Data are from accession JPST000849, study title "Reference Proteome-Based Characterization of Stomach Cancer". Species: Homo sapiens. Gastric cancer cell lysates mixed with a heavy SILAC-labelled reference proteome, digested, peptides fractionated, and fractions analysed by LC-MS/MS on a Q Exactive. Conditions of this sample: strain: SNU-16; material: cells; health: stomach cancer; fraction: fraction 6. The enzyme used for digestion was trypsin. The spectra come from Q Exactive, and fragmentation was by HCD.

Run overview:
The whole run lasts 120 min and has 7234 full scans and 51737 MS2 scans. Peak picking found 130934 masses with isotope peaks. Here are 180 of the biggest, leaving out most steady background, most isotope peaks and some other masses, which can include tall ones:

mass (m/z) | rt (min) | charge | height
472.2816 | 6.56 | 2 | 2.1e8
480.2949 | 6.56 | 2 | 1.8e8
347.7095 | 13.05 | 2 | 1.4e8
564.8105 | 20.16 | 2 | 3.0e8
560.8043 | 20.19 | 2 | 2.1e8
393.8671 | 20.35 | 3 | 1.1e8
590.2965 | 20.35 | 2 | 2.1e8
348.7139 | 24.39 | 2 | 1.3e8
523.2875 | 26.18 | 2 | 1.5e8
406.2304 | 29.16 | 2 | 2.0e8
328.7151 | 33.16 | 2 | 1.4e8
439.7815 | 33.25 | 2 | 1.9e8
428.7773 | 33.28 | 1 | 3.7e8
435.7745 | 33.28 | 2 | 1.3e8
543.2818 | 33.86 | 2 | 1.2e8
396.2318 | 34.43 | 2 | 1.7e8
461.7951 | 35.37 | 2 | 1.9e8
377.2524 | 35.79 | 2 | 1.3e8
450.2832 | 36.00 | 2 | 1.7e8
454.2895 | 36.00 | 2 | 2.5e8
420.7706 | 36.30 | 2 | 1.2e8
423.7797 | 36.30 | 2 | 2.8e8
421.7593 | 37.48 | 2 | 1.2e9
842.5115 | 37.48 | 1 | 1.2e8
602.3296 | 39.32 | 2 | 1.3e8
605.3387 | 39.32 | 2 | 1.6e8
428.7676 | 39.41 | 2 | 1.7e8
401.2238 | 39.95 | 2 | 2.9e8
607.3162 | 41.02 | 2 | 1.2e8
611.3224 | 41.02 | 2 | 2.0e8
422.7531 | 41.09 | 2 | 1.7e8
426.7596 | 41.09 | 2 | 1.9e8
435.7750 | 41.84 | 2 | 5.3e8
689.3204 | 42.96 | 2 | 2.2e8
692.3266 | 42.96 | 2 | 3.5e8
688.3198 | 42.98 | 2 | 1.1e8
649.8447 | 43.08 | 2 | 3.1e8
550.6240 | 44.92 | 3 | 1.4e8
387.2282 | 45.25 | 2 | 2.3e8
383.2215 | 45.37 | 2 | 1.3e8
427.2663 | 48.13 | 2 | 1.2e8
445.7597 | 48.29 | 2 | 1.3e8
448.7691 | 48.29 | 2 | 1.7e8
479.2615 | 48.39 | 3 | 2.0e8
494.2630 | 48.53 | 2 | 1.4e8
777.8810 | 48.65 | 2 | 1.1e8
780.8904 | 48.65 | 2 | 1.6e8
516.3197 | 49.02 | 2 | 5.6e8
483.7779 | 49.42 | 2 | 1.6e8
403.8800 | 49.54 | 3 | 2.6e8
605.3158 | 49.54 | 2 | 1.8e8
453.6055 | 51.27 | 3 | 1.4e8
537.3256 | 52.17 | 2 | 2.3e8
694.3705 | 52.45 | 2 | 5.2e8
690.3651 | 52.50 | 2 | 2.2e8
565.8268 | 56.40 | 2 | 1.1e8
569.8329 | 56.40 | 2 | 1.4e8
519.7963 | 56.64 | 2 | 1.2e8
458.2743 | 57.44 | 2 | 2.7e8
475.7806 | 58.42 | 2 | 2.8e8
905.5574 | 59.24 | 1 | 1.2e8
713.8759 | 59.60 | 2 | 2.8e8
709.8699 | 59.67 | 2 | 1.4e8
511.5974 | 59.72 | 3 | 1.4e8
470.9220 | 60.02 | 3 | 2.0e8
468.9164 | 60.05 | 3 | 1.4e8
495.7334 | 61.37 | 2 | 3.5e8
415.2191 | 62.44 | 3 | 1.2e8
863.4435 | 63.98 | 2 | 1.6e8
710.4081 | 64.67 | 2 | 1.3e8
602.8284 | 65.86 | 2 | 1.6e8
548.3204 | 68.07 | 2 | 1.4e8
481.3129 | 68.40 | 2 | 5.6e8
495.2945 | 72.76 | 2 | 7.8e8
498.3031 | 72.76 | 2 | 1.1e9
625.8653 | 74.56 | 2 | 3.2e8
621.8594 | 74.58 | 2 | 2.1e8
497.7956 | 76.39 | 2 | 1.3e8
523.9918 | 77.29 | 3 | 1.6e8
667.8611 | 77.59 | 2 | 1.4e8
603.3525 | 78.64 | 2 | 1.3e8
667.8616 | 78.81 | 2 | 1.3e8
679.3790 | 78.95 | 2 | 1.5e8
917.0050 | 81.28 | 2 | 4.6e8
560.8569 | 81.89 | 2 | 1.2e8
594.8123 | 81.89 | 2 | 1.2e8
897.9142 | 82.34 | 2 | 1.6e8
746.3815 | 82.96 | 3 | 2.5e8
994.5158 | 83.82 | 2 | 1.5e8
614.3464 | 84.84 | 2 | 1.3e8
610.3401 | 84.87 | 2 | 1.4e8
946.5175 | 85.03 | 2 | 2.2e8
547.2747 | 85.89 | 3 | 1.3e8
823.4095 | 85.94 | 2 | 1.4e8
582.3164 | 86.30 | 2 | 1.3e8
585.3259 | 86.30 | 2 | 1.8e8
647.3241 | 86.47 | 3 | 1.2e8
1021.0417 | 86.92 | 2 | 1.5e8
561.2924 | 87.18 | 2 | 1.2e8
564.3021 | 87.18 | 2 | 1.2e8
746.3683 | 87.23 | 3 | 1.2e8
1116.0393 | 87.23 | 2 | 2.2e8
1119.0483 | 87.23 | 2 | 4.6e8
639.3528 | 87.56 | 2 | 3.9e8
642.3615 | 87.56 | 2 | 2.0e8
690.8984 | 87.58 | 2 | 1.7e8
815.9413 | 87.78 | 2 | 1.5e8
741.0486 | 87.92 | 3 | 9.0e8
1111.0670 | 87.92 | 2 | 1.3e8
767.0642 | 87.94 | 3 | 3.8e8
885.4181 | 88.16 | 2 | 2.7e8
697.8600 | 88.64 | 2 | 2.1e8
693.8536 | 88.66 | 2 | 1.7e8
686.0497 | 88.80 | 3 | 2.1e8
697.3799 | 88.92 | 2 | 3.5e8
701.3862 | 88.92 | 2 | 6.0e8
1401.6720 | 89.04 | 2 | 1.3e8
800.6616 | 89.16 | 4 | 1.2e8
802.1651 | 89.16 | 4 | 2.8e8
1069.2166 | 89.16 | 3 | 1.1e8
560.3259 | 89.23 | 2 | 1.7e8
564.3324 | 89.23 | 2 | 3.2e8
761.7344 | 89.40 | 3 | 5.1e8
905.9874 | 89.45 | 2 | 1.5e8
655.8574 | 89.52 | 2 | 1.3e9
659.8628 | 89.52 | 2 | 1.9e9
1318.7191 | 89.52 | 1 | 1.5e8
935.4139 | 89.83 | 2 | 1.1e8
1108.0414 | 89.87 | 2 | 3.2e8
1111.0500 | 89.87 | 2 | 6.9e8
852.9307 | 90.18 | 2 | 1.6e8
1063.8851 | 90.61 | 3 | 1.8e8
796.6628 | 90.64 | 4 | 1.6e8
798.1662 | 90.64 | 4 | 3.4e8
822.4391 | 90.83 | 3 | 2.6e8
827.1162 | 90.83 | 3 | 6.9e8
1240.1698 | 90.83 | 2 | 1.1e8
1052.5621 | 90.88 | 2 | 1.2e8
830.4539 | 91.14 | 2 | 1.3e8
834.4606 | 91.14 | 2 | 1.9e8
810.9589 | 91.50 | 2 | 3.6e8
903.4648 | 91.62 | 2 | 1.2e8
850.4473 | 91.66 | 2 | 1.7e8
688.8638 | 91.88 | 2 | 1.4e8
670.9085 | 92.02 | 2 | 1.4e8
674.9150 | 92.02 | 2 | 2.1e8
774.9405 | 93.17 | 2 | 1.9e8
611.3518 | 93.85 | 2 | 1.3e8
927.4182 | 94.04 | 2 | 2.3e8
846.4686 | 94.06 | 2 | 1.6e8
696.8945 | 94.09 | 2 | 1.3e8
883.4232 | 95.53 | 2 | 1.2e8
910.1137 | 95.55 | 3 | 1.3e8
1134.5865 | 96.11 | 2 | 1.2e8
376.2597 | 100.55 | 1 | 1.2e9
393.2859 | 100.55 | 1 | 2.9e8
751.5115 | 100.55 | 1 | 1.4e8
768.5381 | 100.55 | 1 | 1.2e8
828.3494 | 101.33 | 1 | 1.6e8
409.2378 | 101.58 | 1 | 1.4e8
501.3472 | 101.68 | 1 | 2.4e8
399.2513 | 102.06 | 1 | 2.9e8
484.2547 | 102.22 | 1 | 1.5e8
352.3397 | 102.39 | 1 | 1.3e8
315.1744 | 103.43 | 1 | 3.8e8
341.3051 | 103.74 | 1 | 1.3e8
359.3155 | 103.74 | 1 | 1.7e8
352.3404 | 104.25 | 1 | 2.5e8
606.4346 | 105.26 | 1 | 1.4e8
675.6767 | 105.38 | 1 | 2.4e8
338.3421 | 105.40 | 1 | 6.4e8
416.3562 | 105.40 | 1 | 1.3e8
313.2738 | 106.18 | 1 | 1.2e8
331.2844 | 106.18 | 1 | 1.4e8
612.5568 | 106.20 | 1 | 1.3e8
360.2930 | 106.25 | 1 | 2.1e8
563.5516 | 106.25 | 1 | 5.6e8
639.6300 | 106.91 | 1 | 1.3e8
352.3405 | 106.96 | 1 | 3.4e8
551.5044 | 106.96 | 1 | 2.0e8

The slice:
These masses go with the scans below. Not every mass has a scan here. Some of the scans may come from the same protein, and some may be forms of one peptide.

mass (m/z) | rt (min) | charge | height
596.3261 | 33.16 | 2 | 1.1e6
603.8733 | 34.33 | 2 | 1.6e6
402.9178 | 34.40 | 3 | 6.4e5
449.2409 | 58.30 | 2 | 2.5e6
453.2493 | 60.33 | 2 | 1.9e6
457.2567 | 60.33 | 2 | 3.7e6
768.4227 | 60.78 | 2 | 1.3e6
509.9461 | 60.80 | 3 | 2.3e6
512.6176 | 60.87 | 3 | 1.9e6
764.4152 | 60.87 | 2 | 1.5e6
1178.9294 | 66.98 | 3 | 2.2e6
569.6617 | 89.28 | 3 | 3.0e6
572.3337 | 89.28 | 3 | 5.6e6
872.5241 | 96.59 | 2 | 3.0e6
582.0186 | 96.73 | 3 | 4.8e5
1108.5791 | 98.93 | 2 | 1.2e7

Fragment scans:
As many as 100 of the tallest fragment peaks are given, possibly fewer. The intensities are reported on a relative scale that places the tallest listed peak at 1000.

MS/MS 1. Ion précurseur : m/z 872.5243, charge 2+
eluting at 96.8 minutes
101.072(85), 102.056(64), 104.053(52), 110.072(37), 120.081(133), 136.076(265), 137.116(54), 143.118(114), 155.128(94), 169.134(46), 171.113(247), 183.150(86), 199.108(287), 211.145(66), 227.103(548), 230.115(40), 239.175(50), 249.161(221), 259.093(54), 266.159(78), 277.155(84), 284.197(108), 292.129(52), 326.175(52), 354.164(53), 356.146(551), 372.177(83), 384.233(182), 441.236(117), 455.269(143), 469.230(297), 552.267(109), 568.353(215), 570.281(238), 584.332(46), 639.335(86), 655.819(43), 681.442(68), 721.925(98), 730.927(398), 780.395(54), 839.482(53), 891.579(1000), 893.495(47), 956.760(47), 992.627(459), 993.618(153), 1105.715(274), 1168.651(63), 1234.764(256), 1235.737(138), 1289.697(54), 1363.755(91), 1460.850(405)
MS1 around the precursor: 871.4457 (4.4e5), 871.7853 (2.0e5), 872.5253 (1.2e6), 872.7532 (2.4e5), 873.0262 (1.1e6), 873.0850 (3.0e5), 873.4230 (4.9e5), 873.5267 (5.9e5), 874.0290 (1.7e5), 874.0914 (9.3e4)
Peak annotations:
y1+	155.128
y3+	384.233
y4+	455.269
y5+	568.353
y6+	681.442
y8+	891.579
y9+	992.627
y10+	1105.715
y11+	1234.764
y13+	1460.850
y13++	730.927
b2+	171.113
b3+	284.197
b6+	639.335
y1-H2O+	137.116
y2-NH3+	266.159
y13-H2O++	721.925
a2+	143.118
LP-CO internal	183.150
TP internal	199.108
LP internal	211.145
PE internal	227.103
TQ internal	230.115
EE internal	259.093
EEL-H2O internal	354.164
PEE internal	356.146
EEL internal	372.177
ELTP internal	441.236
LPEE internal	469.230
PEELT internal	570.281
Q immonium	101.072
E immonium	102.056
Peptide call: GLLPEELTPLILATQK(+8) (very high)

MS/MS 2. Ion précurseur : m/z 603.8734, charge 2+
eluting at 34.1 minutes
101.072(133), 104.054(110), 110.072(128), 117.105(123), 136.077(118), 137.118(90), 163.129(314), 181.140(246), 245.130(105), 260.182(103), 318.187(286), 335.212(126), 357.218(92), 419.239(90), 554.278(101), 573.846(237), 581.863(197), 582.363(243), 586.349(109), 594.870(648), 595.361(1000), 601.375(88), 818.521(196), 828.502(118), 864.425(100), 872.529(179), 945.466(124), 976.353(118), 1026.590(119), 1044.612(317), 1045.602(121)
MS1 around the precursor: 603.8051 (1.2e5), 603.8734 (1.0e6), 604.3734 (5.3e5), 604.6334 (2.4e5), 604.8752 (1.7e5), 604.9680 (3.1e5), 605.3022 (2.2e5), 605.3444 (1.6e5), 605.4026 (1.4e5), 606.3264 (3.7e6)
Peak annotations:
y1+	181.140
y3+	335.212
y8+	818.521
y10+	1044.612
b2+	260.182
b5+	601.375
b8+	872.529
b10+	1026.590
y1-H2O+	163.129
y3-NH3+	318.187
y4-NH3+	419.239
prec-H2O++	594.870
prec-NH3++	595.361
Peptide call: R(+6)PEIVVATPGR(+6) (very high)

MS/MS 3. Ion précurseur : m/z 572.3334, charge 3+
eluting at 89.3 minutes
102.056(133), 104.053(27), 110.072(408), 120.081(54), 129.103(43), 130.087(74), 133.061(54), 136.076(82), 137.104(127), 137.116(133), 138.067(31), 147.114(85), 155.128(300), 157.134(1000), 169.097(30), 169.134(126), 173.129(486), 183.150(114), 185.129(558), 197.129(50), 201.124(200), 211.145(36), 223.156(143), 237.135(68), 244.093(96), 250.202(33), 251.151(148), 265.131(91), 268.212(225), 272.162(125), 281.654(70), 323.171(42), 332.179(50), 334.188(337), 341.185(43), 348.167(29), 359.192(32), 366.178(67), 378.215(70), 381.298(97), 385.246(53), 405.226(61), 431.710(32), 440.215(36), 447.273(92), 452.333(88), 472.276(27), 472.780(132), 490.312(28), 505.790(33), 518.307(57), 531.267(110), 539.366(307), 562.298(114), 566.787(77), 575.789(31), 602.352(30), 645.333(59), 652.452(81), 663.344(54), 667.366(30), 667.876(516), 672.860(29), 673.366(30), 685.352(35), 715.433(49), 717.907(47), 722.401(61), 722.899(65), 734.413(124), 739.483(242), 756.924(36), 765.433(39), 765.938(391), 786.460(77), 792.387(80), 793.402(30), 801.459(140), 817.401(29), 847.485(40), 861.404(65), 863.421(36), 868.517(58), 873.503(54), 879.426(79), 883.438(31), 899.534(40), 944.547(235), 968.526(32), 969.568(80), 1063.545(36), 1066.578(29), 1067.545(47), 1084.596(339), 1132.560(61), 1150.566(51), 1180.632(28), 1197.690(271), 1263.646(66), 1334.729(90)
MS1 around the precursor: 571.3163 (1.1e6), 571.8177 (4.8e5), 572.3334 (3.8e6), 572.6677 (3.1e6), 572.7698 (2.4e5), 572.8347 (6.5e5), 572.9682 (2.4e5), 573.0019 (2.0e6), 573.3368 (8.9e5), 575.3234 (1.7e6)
Peak annotations:
y1+	155.128
y2+	268.212
y3+	381.298
y4+	452.333
y5+	539.366
y6+	652.452
y7+	739.483
y8+	868.517
y9+	969.568
y10+	1084.596
y11+	1197.690
y12+	1334.729
y12++	667.876
y14++	765.938
y15++	801.459
b2+	185.129
b5+	518.307
b10+	1063.545
b12+	1263.646
y1-H2O+	137.116
y2-H2O+	250.202
y10-H2O+	1066.578
y14-H2O++	756.924
a2+	157.134
a5+	490.312
AP internal	169.097
PV-CO internal	169.134
SI-CO internal	173.129
PV internal	197.129
SI internal	201.124
HI-CO internal	223.156
VH internal	237.135
HI internal	251.151
ISA internal	272.162
PVH internal	334.188
SISA internal	359.192
HID internal	366.178
ISAL internal	385.246
APVH internal	405.226
PVHI internal	447.273
PVHID internal	562.298
PVHIDT internal	663.344
E immonium	102.056
H immonium	110.072
Peptide call: IAPVHIDTESISALIK(+8) (very high)

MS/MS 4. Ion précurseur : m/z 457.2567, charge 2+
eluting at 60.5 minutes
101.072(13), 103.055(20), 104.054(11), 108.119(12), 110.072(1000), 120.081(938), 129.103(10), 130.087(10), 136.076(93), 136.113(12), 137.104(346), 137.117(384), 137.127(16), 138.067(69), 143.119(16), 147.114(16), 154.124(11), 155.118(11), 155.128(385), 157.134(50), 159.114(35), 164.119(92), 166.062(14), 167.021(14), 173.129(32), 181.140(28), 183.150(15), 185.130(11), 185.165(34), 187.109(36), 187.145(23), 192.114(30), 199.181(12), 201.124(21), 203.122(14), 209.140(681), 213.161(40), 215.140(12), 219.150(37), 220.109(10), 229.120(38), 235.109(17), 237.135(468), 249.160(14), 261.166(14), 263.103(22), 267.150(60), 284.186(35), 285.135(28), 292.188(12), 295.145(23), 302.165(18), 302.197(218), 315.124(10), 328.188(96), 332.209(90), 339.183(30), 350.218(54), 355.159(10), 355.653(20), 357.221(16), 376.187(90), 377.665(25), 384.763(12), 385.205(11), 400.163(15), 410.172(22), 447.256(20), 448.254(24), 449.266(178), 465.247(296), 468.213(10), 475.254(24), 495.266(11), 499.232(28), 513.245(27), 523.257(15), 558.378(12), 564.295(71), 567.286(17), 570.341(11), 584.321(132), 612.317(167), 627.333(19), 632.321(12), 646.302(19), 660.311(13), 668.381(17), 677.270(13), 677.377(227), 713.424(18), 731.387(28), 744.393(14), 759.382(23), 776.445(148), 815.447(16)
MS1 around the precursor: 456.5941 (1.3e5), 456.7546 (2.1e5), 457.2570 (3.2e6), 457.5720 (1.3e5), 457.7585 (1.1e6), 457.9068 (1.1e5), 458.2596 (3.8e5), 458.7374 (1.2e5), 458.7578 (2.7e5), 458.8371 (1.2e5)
Peak annotations:
y1+	155.128
y2+	302.197
y3+	449.266
y4+	564.295
y5+	677.377
y6+	776.445
b2+	237.135
b3+	350.218
b4+	465.247
b5+	612.317
b6+	759.382
y1-H2O+	137.117
y2-H2O+	284.186
b3-H2O+	332.209
a2+	209.140
a5+	584.321
a6+	731.387
prec-H2O++	448.254
VI-CO internal	185.165
ID-CO internal	201.124
VI internal	213.161
ID internal	229.120
DF-CO internal	235.109
DF internal	263.103
FF-CO internal	267.150
FF internal	295.145
VID internal	328.188
IDF internal	376.187
DFF internal	410.172
VIDF internal	475.254
IDFF internal	523.257
H immonium	110.072
F immonium	120.081
Peptide call: HVIDFFK(+8) (very high)

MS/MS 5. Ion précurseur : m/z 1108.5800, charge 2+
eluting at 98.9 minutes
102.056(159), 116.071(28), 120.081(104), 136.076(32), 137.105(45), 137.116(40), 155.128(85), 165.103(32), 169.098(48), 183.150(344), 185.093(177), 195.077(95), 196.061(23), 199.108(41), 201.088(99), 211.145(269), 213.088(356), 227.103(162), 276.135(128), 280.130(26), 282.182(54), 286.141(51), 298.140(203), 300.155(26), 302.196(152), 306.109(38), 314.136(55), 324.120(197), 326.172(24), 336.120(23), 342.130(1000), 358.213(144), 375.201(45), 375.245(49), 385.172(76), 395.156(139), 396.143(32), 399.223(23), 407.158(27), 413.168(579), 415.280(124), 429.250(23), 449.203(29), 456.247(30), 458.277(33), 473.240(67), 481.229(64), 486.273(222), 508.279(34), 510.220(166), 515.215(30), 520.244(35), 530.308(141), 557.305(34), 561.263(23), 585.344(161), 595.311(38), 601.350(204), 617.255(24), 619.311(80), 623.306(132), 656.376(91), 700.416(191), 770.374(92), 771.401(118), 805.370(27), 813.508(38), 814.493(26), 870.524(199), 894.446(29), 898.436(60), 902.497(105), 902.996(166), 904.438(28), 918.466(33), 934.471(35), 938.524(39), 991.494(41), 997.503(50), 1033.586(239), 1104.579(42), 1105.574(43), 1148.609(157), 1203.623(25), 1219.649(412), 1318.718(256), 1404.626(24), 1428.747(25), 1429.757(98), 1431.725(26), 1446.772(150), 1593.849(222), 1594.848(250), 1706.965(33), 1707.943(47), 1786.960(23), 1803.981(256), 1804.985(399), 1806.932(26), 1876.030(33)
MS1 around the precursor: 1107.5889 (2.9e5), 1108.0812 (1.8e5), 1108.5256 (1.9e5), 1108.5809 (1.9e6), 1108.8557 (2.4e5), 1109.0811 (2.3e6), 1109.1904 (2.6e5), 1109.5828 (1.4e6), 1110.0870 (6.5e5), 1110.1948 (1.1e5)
Peak annotations:
y1+	155.128
y2+	302.196
y3+	415.280
y4+	530.308
y5+	601.350
y6+	700.416
y8+	870.524
y9+	1033.586
y10+	1148.609
y11+	1219.649
y12+	1318.718
y13+	1446.772
y14+	1593.849
y16+	1803.981
y16++	902.497
b2+	213.088
b3+	342.130
b4+	413.168
b5+	510.220
b6+	623.306
b7+	770.374
b8+	898.436
b9+	997.503
y1-H2O+	137.116
y13-NH3+	1429.757
y16-NH3+	1786.960
b2-H2O+	195.077
b3-H2O+	324.120
b4-H2O+	395.156
a2+	185.093
a3+	314.136
a4+	385.172
a6+	595.311
AP internal	169.098
PI-CO internal	183.150
PE-CO internal	199.108
EA internal	201.088
PI internal	211.145
PE internal	227.103
FQ internal	276.135
PEA-H2O internal	280.130
API internal	282.182
VAD internal	286.141
PEA internal	298.140
ADL internal	300.155
DYG internal	336.120
PIF internal	358.213
IVAD internal	399.223
ADYG internal	407.158
APIF internal	429.250
VADY internal	449.203
PIFQ internal	486.273
PEAPI internal	508.279
PIFQV internal	585.344
PIFQVA internal	656.376
E immonium	102.056
F immonium	120.081
Y immonium	136.076
y16++ M+1	902.996
y14+ M+1	1594.848
y16+ M+1	1804.985
Peptide call: DPEAPIFQVADYGIVADLFK(+8) (very high)

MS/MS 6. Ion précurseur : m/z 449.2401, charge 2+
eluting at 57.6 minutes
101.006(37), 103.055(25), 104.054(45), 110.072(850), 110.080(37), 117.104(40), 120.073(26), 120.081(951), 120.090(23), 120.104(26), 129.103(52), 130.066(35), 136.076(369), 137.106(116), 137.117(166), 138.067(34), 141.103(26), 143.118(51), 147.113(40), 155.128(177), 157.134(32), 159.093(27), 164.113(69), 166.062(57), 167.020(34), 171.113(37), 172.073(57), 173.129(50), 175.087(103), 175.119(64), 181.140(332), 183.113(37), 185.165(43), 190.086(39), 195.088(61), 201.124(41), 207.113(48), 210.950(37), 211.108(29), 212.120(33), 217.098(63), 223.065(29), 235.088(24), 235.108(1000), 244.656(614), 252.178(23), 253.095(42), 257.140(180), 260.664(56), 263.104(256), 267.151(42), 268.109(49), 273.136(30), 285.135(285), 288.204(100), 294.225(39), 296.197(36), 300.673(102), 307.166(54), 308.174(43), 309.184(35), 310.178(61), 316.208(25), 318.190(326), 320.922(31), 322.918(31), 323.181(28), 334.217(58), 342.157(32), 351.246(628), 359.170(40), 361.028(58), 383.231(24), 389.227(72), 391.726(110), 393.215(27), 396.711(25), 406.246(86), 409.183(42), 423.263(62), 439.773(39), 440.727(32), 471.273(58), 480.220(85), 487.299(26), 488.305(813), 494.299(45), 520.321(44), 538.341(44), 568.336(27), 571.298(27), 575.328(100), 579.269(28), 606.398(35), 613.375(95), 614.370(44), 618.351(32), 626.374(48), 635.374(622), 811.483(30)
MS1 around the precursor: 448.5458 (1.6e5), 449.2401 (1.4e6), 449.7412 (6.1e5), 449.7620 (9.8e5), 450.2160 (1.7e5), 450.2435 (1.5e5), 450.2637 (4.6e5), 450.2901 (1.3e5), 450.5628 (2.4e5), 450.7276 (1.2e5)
Peak annotations:
y1+	181.140
y2+	294.225
y3+	351.246
y4+	488.305
y4++	244.656
y5+	635.374
y5++	318.190
y6++	391.726
b2+	263.104
b6++	359.170
y1-NH3+	164.113
y3-NH3+	334.217
y4-NH3+	471.273
y5-NH3+	618.351
a2+	235.108
prec-NH3++	440.727
GL-CO internal	143.118
GL internal	171.113
HG internal	195.088
FH-CO internal	257.140
FH internal	285.135
HGL internal	308.174
FHG internal	342.157
H immonium	110.072
F immonium	120.081
Peptide call: DFFHGLR(+6) (very high)

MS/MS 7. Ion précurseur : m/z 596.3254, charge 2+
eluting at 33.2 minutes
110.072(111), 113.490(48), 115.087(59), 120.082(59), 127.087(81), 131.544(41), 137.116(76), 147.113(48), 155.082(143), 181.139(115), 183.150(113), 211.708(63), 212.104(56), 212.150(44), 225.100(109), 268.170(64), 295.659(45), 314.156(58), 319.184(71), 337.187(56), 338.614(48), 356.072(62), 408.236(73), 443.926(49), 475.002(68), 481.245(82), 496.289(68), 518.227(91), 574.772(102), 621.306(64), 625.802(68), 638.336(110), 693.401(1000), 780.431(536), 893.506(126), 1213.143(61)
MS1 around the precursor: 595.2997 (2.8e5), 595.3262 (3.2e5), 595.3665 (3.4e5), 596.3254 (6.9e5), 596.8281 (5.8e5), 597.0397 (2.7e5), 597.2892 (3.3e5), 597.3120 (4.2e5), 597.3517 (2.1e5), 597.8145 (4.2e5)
Peak annotations:
y1+	181.139
y2+	268.170
y6+	693.401
y7+	780.431
y8+	893.506
b6-H2O+	481.245
GP-CO internal	127.087
GP internal	155.082
Peptide call: GSGPLSPSIQSR(+6) (high)

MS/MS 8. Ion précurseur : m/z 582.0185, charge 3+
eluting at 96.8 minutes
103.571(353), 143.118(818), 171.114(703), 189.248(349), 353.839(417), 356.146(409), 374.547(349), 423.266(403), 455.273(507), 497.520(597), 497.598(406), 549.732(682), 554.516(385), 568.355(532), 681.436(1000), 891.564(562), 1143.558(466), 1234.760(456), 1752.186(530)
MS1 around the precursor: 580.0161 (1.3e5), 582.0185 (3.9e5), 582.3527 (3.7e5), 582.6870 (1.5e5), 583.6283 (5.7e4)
Same neutral mass as scan 1, in a different charge state and at about the same time. The peaks in common include that scan's b2+, y4+, y5+, y6+, y8+ and y11+.
Peak annotations:
y4+	455.273
y5+	568.355
y6+	681.436
y8+	891.564
y11+	1234.760
b2+	171.114
a2+	143.118
PEE internal	356.146
Peptide call: GLLPEELTPLILATQK(+8) (high)

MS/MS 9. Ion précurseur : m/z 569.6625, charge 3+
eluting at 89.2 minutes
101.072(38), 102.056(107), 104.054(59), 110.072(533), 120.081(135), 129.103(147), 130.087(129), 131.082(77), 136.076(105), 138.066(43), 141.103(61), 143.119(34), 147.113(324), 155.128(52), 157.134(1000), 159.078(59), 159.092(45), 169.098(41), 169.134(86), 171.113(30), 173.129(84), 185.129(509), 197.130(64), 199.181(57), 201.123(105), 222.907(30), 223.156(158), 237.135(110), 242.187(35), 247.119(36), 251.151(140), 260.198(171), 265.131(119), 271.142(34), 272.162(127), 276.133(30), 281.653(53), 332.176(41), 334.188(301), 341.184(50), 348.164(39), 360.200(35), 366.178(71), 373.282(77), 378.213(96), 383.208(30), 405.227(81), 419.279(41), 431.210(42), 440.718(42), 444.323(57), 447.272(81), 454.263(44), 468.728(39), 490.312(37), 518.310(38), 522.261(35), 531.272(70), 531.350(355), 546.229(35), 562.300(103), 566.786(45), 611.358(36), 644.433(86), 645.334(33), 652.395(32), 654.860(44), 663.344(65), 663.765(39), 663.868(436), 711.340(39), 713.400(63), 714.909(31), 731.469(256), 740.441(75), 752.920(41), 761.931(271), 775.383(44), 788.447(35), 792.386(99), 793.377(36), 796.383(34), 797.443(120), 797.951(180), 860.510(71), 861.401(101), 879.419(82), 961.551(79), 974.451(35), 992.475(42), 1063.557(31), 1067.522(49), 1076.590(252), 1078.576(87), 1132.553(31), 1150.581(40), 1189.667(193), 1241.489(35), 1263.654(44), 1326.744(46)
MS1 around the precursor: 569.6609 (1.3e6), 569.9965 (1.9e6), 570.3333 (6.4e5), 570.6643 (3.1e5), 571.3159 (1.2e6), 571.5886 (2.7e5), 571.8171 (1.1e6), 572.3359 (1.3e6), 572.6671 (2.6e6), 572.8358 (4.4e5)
Relative to scan 3, this peptide measures about 8.01 Da lighter. Recurring here: that scan's b2+, b5+, b10+ and b12+. Shifted by that mass: that scan's y1+ to 147.113, y2+ to 260.198, y3+ to 373.282, y4+ to 444.323, y5+ to 531.350.
Peak annotations:
y1+	147.113
y2+	260.198
y3+	373.282
y4+	444.323
y5+	531.350
y6+	644.433
y7+	731.469
y8+	860.510
y9+	961.551
y10+	1076.590
y11+	1189.667
y12+	1326.744
y12++	663.868
y13++	713.400
y14++	761.931
y15++	797.443
b2+	185.129
b5+	518.310
b10+	1063.557
b12+	1263.654
y1-H2O+	129.103
y1-NH3+	130.087
y2-H2O+	242.187
y12-H2O++	654.860
y14-H2O++	752.920
y15-H2O++	788.447
a2+	157.134
a5+	490.312
SA-CO internal	131.082
AP-CO internal	141.103
SA internal	159.078
AP internal	169.098
PV-CO internal	169.134
SI-CO internal	173.129
PV internal	197.130
SI internal	201.123
HI-CO internal	223.156
VH internal	237.135
HI internal	251.151
ISA internal	272.162
PVH internal	334.188
HID internal	366.178
APVH internal	405.227
PVHI internal	447.272
PVHID internal	562.300
PVHIDT internal	663.344
E immonium	102.056
H immonium	110.072
y15++ M+1	797.951
Peptide call: IAPVHIDTESISALIK (very high)

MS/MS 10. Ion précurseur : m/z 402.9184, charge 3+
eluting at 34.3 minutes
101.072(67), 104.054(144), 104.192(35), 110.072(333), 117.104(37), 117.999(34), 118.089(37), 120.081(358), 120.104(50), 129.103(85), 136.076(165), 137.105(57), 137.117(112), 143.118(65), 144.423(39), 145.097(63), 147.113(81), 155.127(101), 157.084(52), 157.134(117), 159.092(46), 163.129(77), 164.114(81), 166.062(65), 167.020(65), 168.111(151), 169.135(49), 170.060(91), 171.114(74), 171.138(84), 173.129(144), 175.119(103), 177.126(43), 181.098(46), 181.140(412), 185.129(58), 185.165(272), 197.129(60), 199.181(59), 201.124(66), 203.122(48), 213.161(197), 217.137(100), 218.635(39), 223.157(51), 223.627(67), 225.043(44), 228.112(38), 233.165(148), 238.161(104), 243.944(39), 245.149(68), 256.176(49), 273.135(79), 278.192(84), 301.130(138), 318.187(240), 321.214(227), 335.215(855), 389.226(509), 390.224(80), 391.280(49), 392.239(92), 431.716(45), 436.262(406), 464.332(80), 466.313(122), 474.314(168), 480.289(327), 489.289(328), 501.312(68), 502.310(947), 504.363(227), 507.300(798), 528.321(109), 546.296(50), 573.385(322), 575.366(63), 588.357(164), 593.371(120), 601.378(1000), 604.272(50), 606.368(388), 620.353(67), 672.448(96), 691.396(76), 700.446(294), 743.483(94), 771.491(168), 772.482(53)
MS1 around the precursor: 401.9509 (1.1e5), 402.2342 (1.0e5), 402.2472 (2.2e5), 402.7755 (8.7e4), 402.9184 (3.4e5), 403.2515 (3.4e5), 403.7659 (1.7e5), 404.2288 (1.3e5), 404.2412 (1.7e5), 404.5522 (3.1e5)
The same neutral mass as scan 2, in a different charge state and at about the same time. Shared peaks include scan 2's b5+, y1+ and y3+.
Peak annotations:
y1+	181.140
y2+	238.161
y3+	335.215
y3++	168.111
y4+	436.262
y4++	218.635
y5+	507.300
y6+	606.368
b3+	389.226
b4+	502.310
b5+	601.378
b6+	700.446
b7+	771.491
y1-H2O+	163.129
y1-NH3+	164.114
y3-NH3+	318.187
y5-H2O+	489.289
y5-H2O++	245.149
y6-H2O+	588.357
a4+	474.314
a5+	573.385
a6+	672.448
VA-CO internal	143.118
VA internal	171.114
IV-CO internal	185.165
IV internal	213.161
Peptide call: R(+6)PEIVVATPGR(+6) (very high)

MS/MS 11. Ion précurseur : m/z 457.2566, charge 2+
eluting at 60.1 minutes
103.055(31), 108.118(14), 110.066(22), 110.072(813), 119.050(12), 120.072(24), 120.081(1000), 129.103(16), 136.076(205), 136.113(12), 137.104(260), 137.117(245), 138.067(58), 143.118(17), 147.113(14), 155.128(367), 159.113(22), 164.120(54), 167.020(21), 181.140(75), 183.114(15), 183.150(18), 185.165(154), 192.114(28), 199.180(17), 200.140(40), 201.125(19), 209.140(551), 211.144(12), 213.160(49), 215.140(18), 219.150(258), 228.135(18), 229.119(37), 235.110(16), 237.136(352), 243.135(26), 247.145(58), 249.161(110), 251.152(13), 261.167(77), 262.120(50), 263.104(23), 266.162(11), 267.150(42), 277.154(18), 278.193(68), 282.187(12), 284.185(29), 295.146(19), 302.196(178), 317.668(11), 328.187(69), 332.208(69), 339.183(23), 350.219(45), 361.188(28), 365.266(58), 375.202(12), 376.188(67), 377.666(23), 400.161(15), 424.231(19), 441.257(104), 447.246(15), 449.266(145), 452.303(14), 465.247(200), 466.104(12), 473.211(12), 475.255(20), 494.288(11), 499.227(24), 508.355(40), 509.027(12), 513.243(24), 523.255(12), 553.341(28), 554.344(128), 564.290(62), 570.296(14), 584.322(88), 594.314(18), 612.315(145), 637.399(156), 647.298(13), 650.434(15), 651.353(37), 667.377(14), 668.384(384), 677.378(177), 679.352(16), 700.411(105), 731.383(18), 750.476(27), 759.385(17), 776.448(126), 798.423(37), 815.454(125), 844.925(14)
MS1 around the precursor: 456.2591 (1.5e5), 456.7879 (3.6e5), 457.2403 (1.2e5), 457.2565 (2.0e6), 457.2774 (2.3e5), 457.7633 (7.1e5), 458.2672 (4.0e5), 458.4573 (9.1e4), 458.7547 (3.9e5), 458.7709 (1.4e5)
Same precursor as scan 4 and at about the same time. Recurring here: scan 4's b5+, b6+, y1+, y2+, y3+, y4+, y5+ and y6+.
Peak annotations:
y1+	155.128
y2+	302.196
y3+	449.266
y4+	564.290
y5+	677.378
y6+	776.448
b2+	237.136
b3+	350.219
b4+	465.247
b5+	612.315
b6+	759.385
y1-H2O+	137.117
y2-H2O+	284.185
b3-H2O+	332.208
a2+	209.140
a5+	584.322
VI-CO internal	185.165
ID-CO internal	201.125
VI internal	213.160
ID internal	229.119
DF-CO internal	235.110
DF internal	263.104
FF-CO internal	267.150
FF internal	295.146
VID internal	328.187
IDF internal	376.188
VIDF internal	475.255
IDFF internal	523.255
H immonium	110.072
F immonium	120.081
Peptide call: HVIDFFK(+8) (very high)

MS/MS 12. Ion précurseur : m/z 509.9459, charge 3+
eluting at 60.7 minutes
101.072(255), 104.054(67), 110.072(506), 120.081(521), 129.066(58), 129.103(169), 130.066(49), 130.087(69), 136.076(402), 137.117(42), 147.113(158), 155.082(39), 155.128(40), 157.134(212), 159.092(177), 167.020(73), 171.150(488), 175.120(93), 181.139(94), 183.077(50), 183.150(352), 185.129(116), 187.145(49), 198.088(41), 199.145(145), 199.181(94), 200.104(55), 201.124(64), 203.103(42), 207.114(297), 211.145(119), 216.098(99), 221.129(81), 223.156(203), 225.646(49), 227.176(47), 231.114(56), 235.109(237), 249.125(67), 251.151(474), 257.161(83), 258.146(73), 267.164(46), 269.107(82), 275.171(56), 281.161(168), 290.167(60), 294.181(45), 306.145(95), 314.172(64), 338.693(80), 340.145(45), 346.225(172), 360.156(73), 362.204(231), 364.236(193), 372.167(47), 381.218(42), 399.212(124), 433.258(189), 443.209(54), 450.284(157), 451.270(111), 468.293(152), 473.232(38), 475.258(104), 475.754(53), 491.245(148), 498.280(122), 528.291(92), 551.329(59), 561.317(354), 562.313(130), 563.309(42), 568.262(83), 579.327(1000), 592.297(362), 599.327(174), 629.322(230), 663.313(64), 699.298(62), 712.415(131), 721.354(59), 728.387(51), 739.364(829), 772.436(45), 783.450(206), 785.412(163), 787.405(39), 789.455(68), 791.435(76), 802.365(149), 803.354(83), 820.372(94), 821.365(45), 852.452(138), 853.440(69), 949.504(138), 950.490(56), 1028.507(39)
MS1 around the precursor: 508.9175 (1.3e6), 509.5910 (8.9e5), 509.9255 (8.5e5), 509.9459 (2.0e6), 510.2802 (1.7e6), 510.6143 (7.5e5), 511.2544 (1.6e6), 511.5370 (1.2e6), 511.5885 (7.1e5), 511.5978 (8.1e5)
Peak annotations:
y1+	147.113
y2+	275.171
y3+	362.204
y4+	491.245
y5+	592.297
y6+	739.364
y7+	852.452
y8+	949.504
y8++	475.258
b2+	251.151
b3+	364.236
b4+	451.270
b5+	579.327
b5++	290.167
b6++	338.693
b7+	789.455
y1-H2O+	129.103
y1-NH3+	130.087
y2-H2O+	257.161
y2-NH3+	258.146
y4-H2O+	473.232
y6-H2O+	721.354
b3-H2O+	346.225
b4-H2O+	433.258
b5-H2O+	561.317
b5-H2O++	281.161
b7-NH3+	772.436
a2+	223.156
a5+	551.329
PL-CO internal	183.150
SQ-H2O internal	198.088
LL-CO internal	199.181
LS internal	201.124
PL internal	211.145
SQ internal	216.098
FT-CO internal	221.129
LL internal	227.176
FT-H2O internal	231.114
FT internal	249.125
Q immonium	101.072
H immonium	110.072
F immonium	120.081
Peptide call: HLLSQPLFTESQK (very high)

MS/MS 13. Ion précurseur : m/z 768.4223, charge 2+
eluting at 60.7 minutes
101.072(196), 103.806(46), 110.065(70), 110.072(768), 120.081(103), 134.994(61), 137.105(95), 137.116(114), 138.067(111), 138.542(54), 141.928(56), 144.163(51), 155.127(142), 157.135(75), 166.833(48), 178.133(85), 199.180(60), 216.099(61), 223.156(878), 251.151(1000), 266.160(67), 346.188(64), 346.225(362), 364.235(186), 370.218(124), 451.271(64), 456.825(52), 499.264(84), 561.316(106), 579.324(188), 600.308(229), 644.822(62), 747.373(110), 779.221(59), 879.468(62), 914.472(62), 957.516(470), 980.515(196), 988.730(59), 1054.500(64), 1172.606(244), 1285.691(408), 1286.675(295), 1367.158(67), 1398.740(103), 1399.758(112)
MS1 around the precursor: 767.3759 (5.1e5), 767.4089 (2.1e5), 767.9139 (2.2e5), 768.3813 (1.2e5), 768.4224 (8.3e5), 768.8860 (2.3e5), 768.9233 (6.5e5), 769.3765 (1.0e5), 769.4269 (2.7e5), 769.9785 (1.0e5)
Compared with scan 12, this peptide measures about 8.01 Da heavier. Recurring here: that scan's b2+, b3+, b4+ and b5+. Moved by the same mass: scan 12's y1+ to 155.127, y3+ to 370.218, y4+ to 499.264, y5+ to 600.308, y6+ to 747.373.
Peak annotations:
y1+	155.127
y3+	370.218
y4+	499.264
y5+	600.308
y6+	747.373
y8+	957.516
y10+	1172.606
y11+	1285.691
b2+	251.151
b3+	364.235
b4+	451.271
b5+	579.324
y1-H2O+	137.116
y2-NH3+	266.160
b3-H2O+	346.225
b5-H2O+	561.316
a2+	223.156
SQ internal	216.099
Q immonium	101.072
H immonium	110.072
F immonium	120.081
Peptide call: HLLSQPLFTESQK(+8) (very high)

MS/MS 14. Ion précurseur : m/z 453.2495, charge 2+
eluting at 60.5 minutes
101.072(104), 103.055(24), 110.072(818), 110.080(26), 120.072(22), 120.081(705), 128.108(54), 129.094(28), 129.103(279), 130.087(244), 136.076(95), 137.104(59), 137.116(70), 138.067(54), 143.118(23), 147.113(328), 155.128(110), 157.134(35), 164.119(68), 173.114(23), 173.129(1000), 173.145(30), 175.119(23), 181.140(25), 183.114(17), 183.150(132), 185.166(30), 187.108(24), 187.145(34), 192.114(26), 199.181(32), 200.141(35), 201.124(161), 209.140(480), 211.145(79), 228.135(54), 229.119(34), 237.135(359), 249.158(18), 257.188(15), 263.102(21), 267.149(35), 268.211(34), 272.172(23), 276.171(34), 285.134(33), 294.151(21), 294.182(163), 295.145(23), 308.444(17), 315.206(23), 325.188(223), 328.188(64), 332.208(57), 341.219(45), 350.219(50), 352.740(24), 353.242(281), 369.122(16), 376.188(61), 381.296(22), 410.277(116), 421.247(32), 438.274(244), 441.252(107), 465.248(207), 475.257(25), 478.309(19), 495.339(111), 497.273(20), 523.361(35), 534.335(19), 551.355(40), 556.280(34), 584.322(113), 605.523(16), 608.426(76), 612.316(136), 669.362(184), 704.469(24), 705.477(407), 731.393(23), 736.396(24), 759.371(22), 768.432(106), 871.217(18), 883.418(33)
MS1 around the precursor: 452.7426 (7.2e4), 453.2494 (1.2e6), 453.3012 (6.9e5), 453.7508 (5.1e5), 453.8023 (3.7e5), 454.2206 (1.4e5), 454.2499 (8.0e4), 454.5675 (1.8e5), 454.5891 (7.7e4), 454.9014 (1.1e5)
Compared with scan 11, the neutral mass is about 8.01 Da lighter. Recurring here: scan 11's b2+, b3+, b4+ and b5+. Moved by the same mass: scan 11's y1+ to 147.113, y2+ to 294.182, y3+ to 441.252, y4+ to 556.280, y5+ to 669.362.
Peak annotations:
y1+	147.113
y2+	294.182
y3+	441.252
y4+	556.280
y5+	669.362
y6+	768.432
b2+	237.135
b3+	350.219
b4+	465.248
b5+	612.316
y1-H2O+	129.103
y1-NH3+	130.087
y2-H2O+	276.171
b3-H2O+	332.208
a2+	209.140
a5+	584.322
ID-CO internal	201.124
ID internal	229.119
DF internal	263.102
FF-CO internal	267.149
FF internal	295.145
VID internal	328.188
IDF internal	376.188
VIDF internal	475.257
H immonium	110.072
F immonium	120.081
Peptide call: HVIDFFK (very high)

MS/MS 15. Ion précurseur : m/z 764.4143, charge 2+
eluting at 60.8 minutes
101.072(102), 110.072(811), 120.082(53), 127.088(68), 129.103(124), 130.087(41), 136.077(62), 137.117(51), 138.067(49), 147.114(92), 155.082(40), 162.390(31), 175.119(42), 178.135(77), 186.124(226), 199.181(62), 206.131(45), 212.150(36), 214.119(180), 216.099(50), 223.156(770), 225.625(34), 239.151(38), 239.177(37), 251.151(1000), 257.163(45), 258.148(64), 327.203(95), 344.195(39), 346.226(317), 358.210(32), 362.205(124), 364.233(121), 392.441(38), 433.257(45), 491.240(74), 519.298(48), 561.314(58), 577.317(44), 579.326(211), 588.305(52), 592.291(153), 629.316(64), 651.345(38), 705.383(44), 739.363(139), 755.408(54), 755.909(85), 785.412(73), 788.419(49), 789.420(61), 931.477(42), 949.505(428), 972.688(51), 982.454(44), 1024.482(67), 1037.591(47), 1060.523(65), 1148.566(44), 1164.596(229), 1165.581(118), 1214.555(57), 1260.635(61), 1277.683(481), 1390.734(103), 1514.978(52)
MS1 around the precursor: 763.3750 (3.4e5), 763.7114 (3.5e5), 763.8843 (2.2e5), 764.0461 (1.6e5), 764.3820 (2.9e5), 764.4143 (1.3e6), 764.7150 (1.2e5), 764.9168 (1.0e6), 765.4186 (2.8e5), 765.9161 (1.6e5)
Same neutral mass as scan 12, at another charge and at about the same time. The peaks in common include that scan's b3+, b5+, y1+, y3+, y4+, y5+, y6+ and y8+.
Peak annotations:
y1+	147.114
y3+	362.205
y4+	491.240
y5+	592.291
y6+	739.363
y8+	949.505
y10+	1164.596
y11+	1277.683
b2+	251.151
b3+	364.233
b5+	579.326
b9+	1037.591
b9++	519.298
y1-H2O+	129.103
y1-NH3+	130.087
y2-H2O+	257.163
y2-NH3+	258.148
y3-H2O+	344.195
y8-H2O+	931.477
y9-NH3+	1060.523
y11-NH3+	1260.635
b3-H2O+	346.226
b4-H2O+	433.257
b5-H2O+	561.314
a2+	223.156
prec-H2O++	755.408
prec-NH3++	755.909
SQ internal	216.099
PLFTE internal	588.305
Q immonium	101.072
H immonium	110.072
F immonium	120.082
Peptide call: HLLSQPLFTESQK (very high)

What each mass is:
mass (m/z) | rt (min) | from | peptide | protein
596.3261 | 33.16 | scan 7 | GSGPLSPSIQSR(+6) | PTPRF
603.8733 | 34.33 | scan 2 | R(+6)PEIVVATPGR(+6) | DDX24
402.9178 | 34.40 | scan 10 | R(+6)PEIVVATPGR(+6) | DDX24
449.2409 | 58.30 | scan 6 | DFFHGLR(+6) | RBM12
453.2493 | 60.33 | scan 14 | HVIDFFK | RBM12
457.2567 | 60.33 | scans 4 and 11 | HVIDFFK(+8) | RBM12
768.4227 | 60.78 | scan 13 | HLLSQPLFTESQK(+8) | DDX24
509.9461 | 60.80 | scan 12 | HLLSQPLFTESQK | DDX24
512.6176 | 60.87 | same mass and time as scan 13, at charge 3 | HLLSQPLFTESQK(+8) | DDX24
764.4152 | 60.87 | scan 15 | HLLSQPLFTESQK | DDX24
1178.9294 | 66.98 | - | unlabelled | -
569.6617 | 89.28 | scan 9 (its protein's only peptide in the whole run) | IAPVHIDTESISALIK | PDS5B (rests on one peptide)
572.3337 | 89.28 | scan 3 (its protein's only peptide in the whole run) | IAPVHIDTESISALIK(+8) | PDS5B (rests on one peptide)
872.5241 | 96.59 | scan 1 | GLLPEELTPLILATQK(+8) | ETFA
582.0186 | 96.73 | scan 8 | GLLPEELTPLILATQK(+8) | ETFA
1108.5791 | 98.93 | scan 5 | DPEAPIFQVADYGIVADLFK(+8) | ETFA

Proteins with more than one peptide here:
- Scans 1, 5 and 8: 2 peptides of Electron transfer flavoprotein subunit alpha, mitochondrial (ETFA, P13804). These scans cover residues 86-101 and 302-321 of its 333 residues.
- Scans 2, 10, 12, 13 and 15: 2 peptides of ATP-dependent RNA helicase DDX24 (DDX24, Q9GZR7). These scans cover residues 437-447 and 794-806 of its 859 residues.
- Scans 4, 6, 11 and 14: 2 peptides of RNA-binding protein 12 (RBM12, Q9NTZ6). These scans cover residues 322-328 and 445-451 of its 932 residues.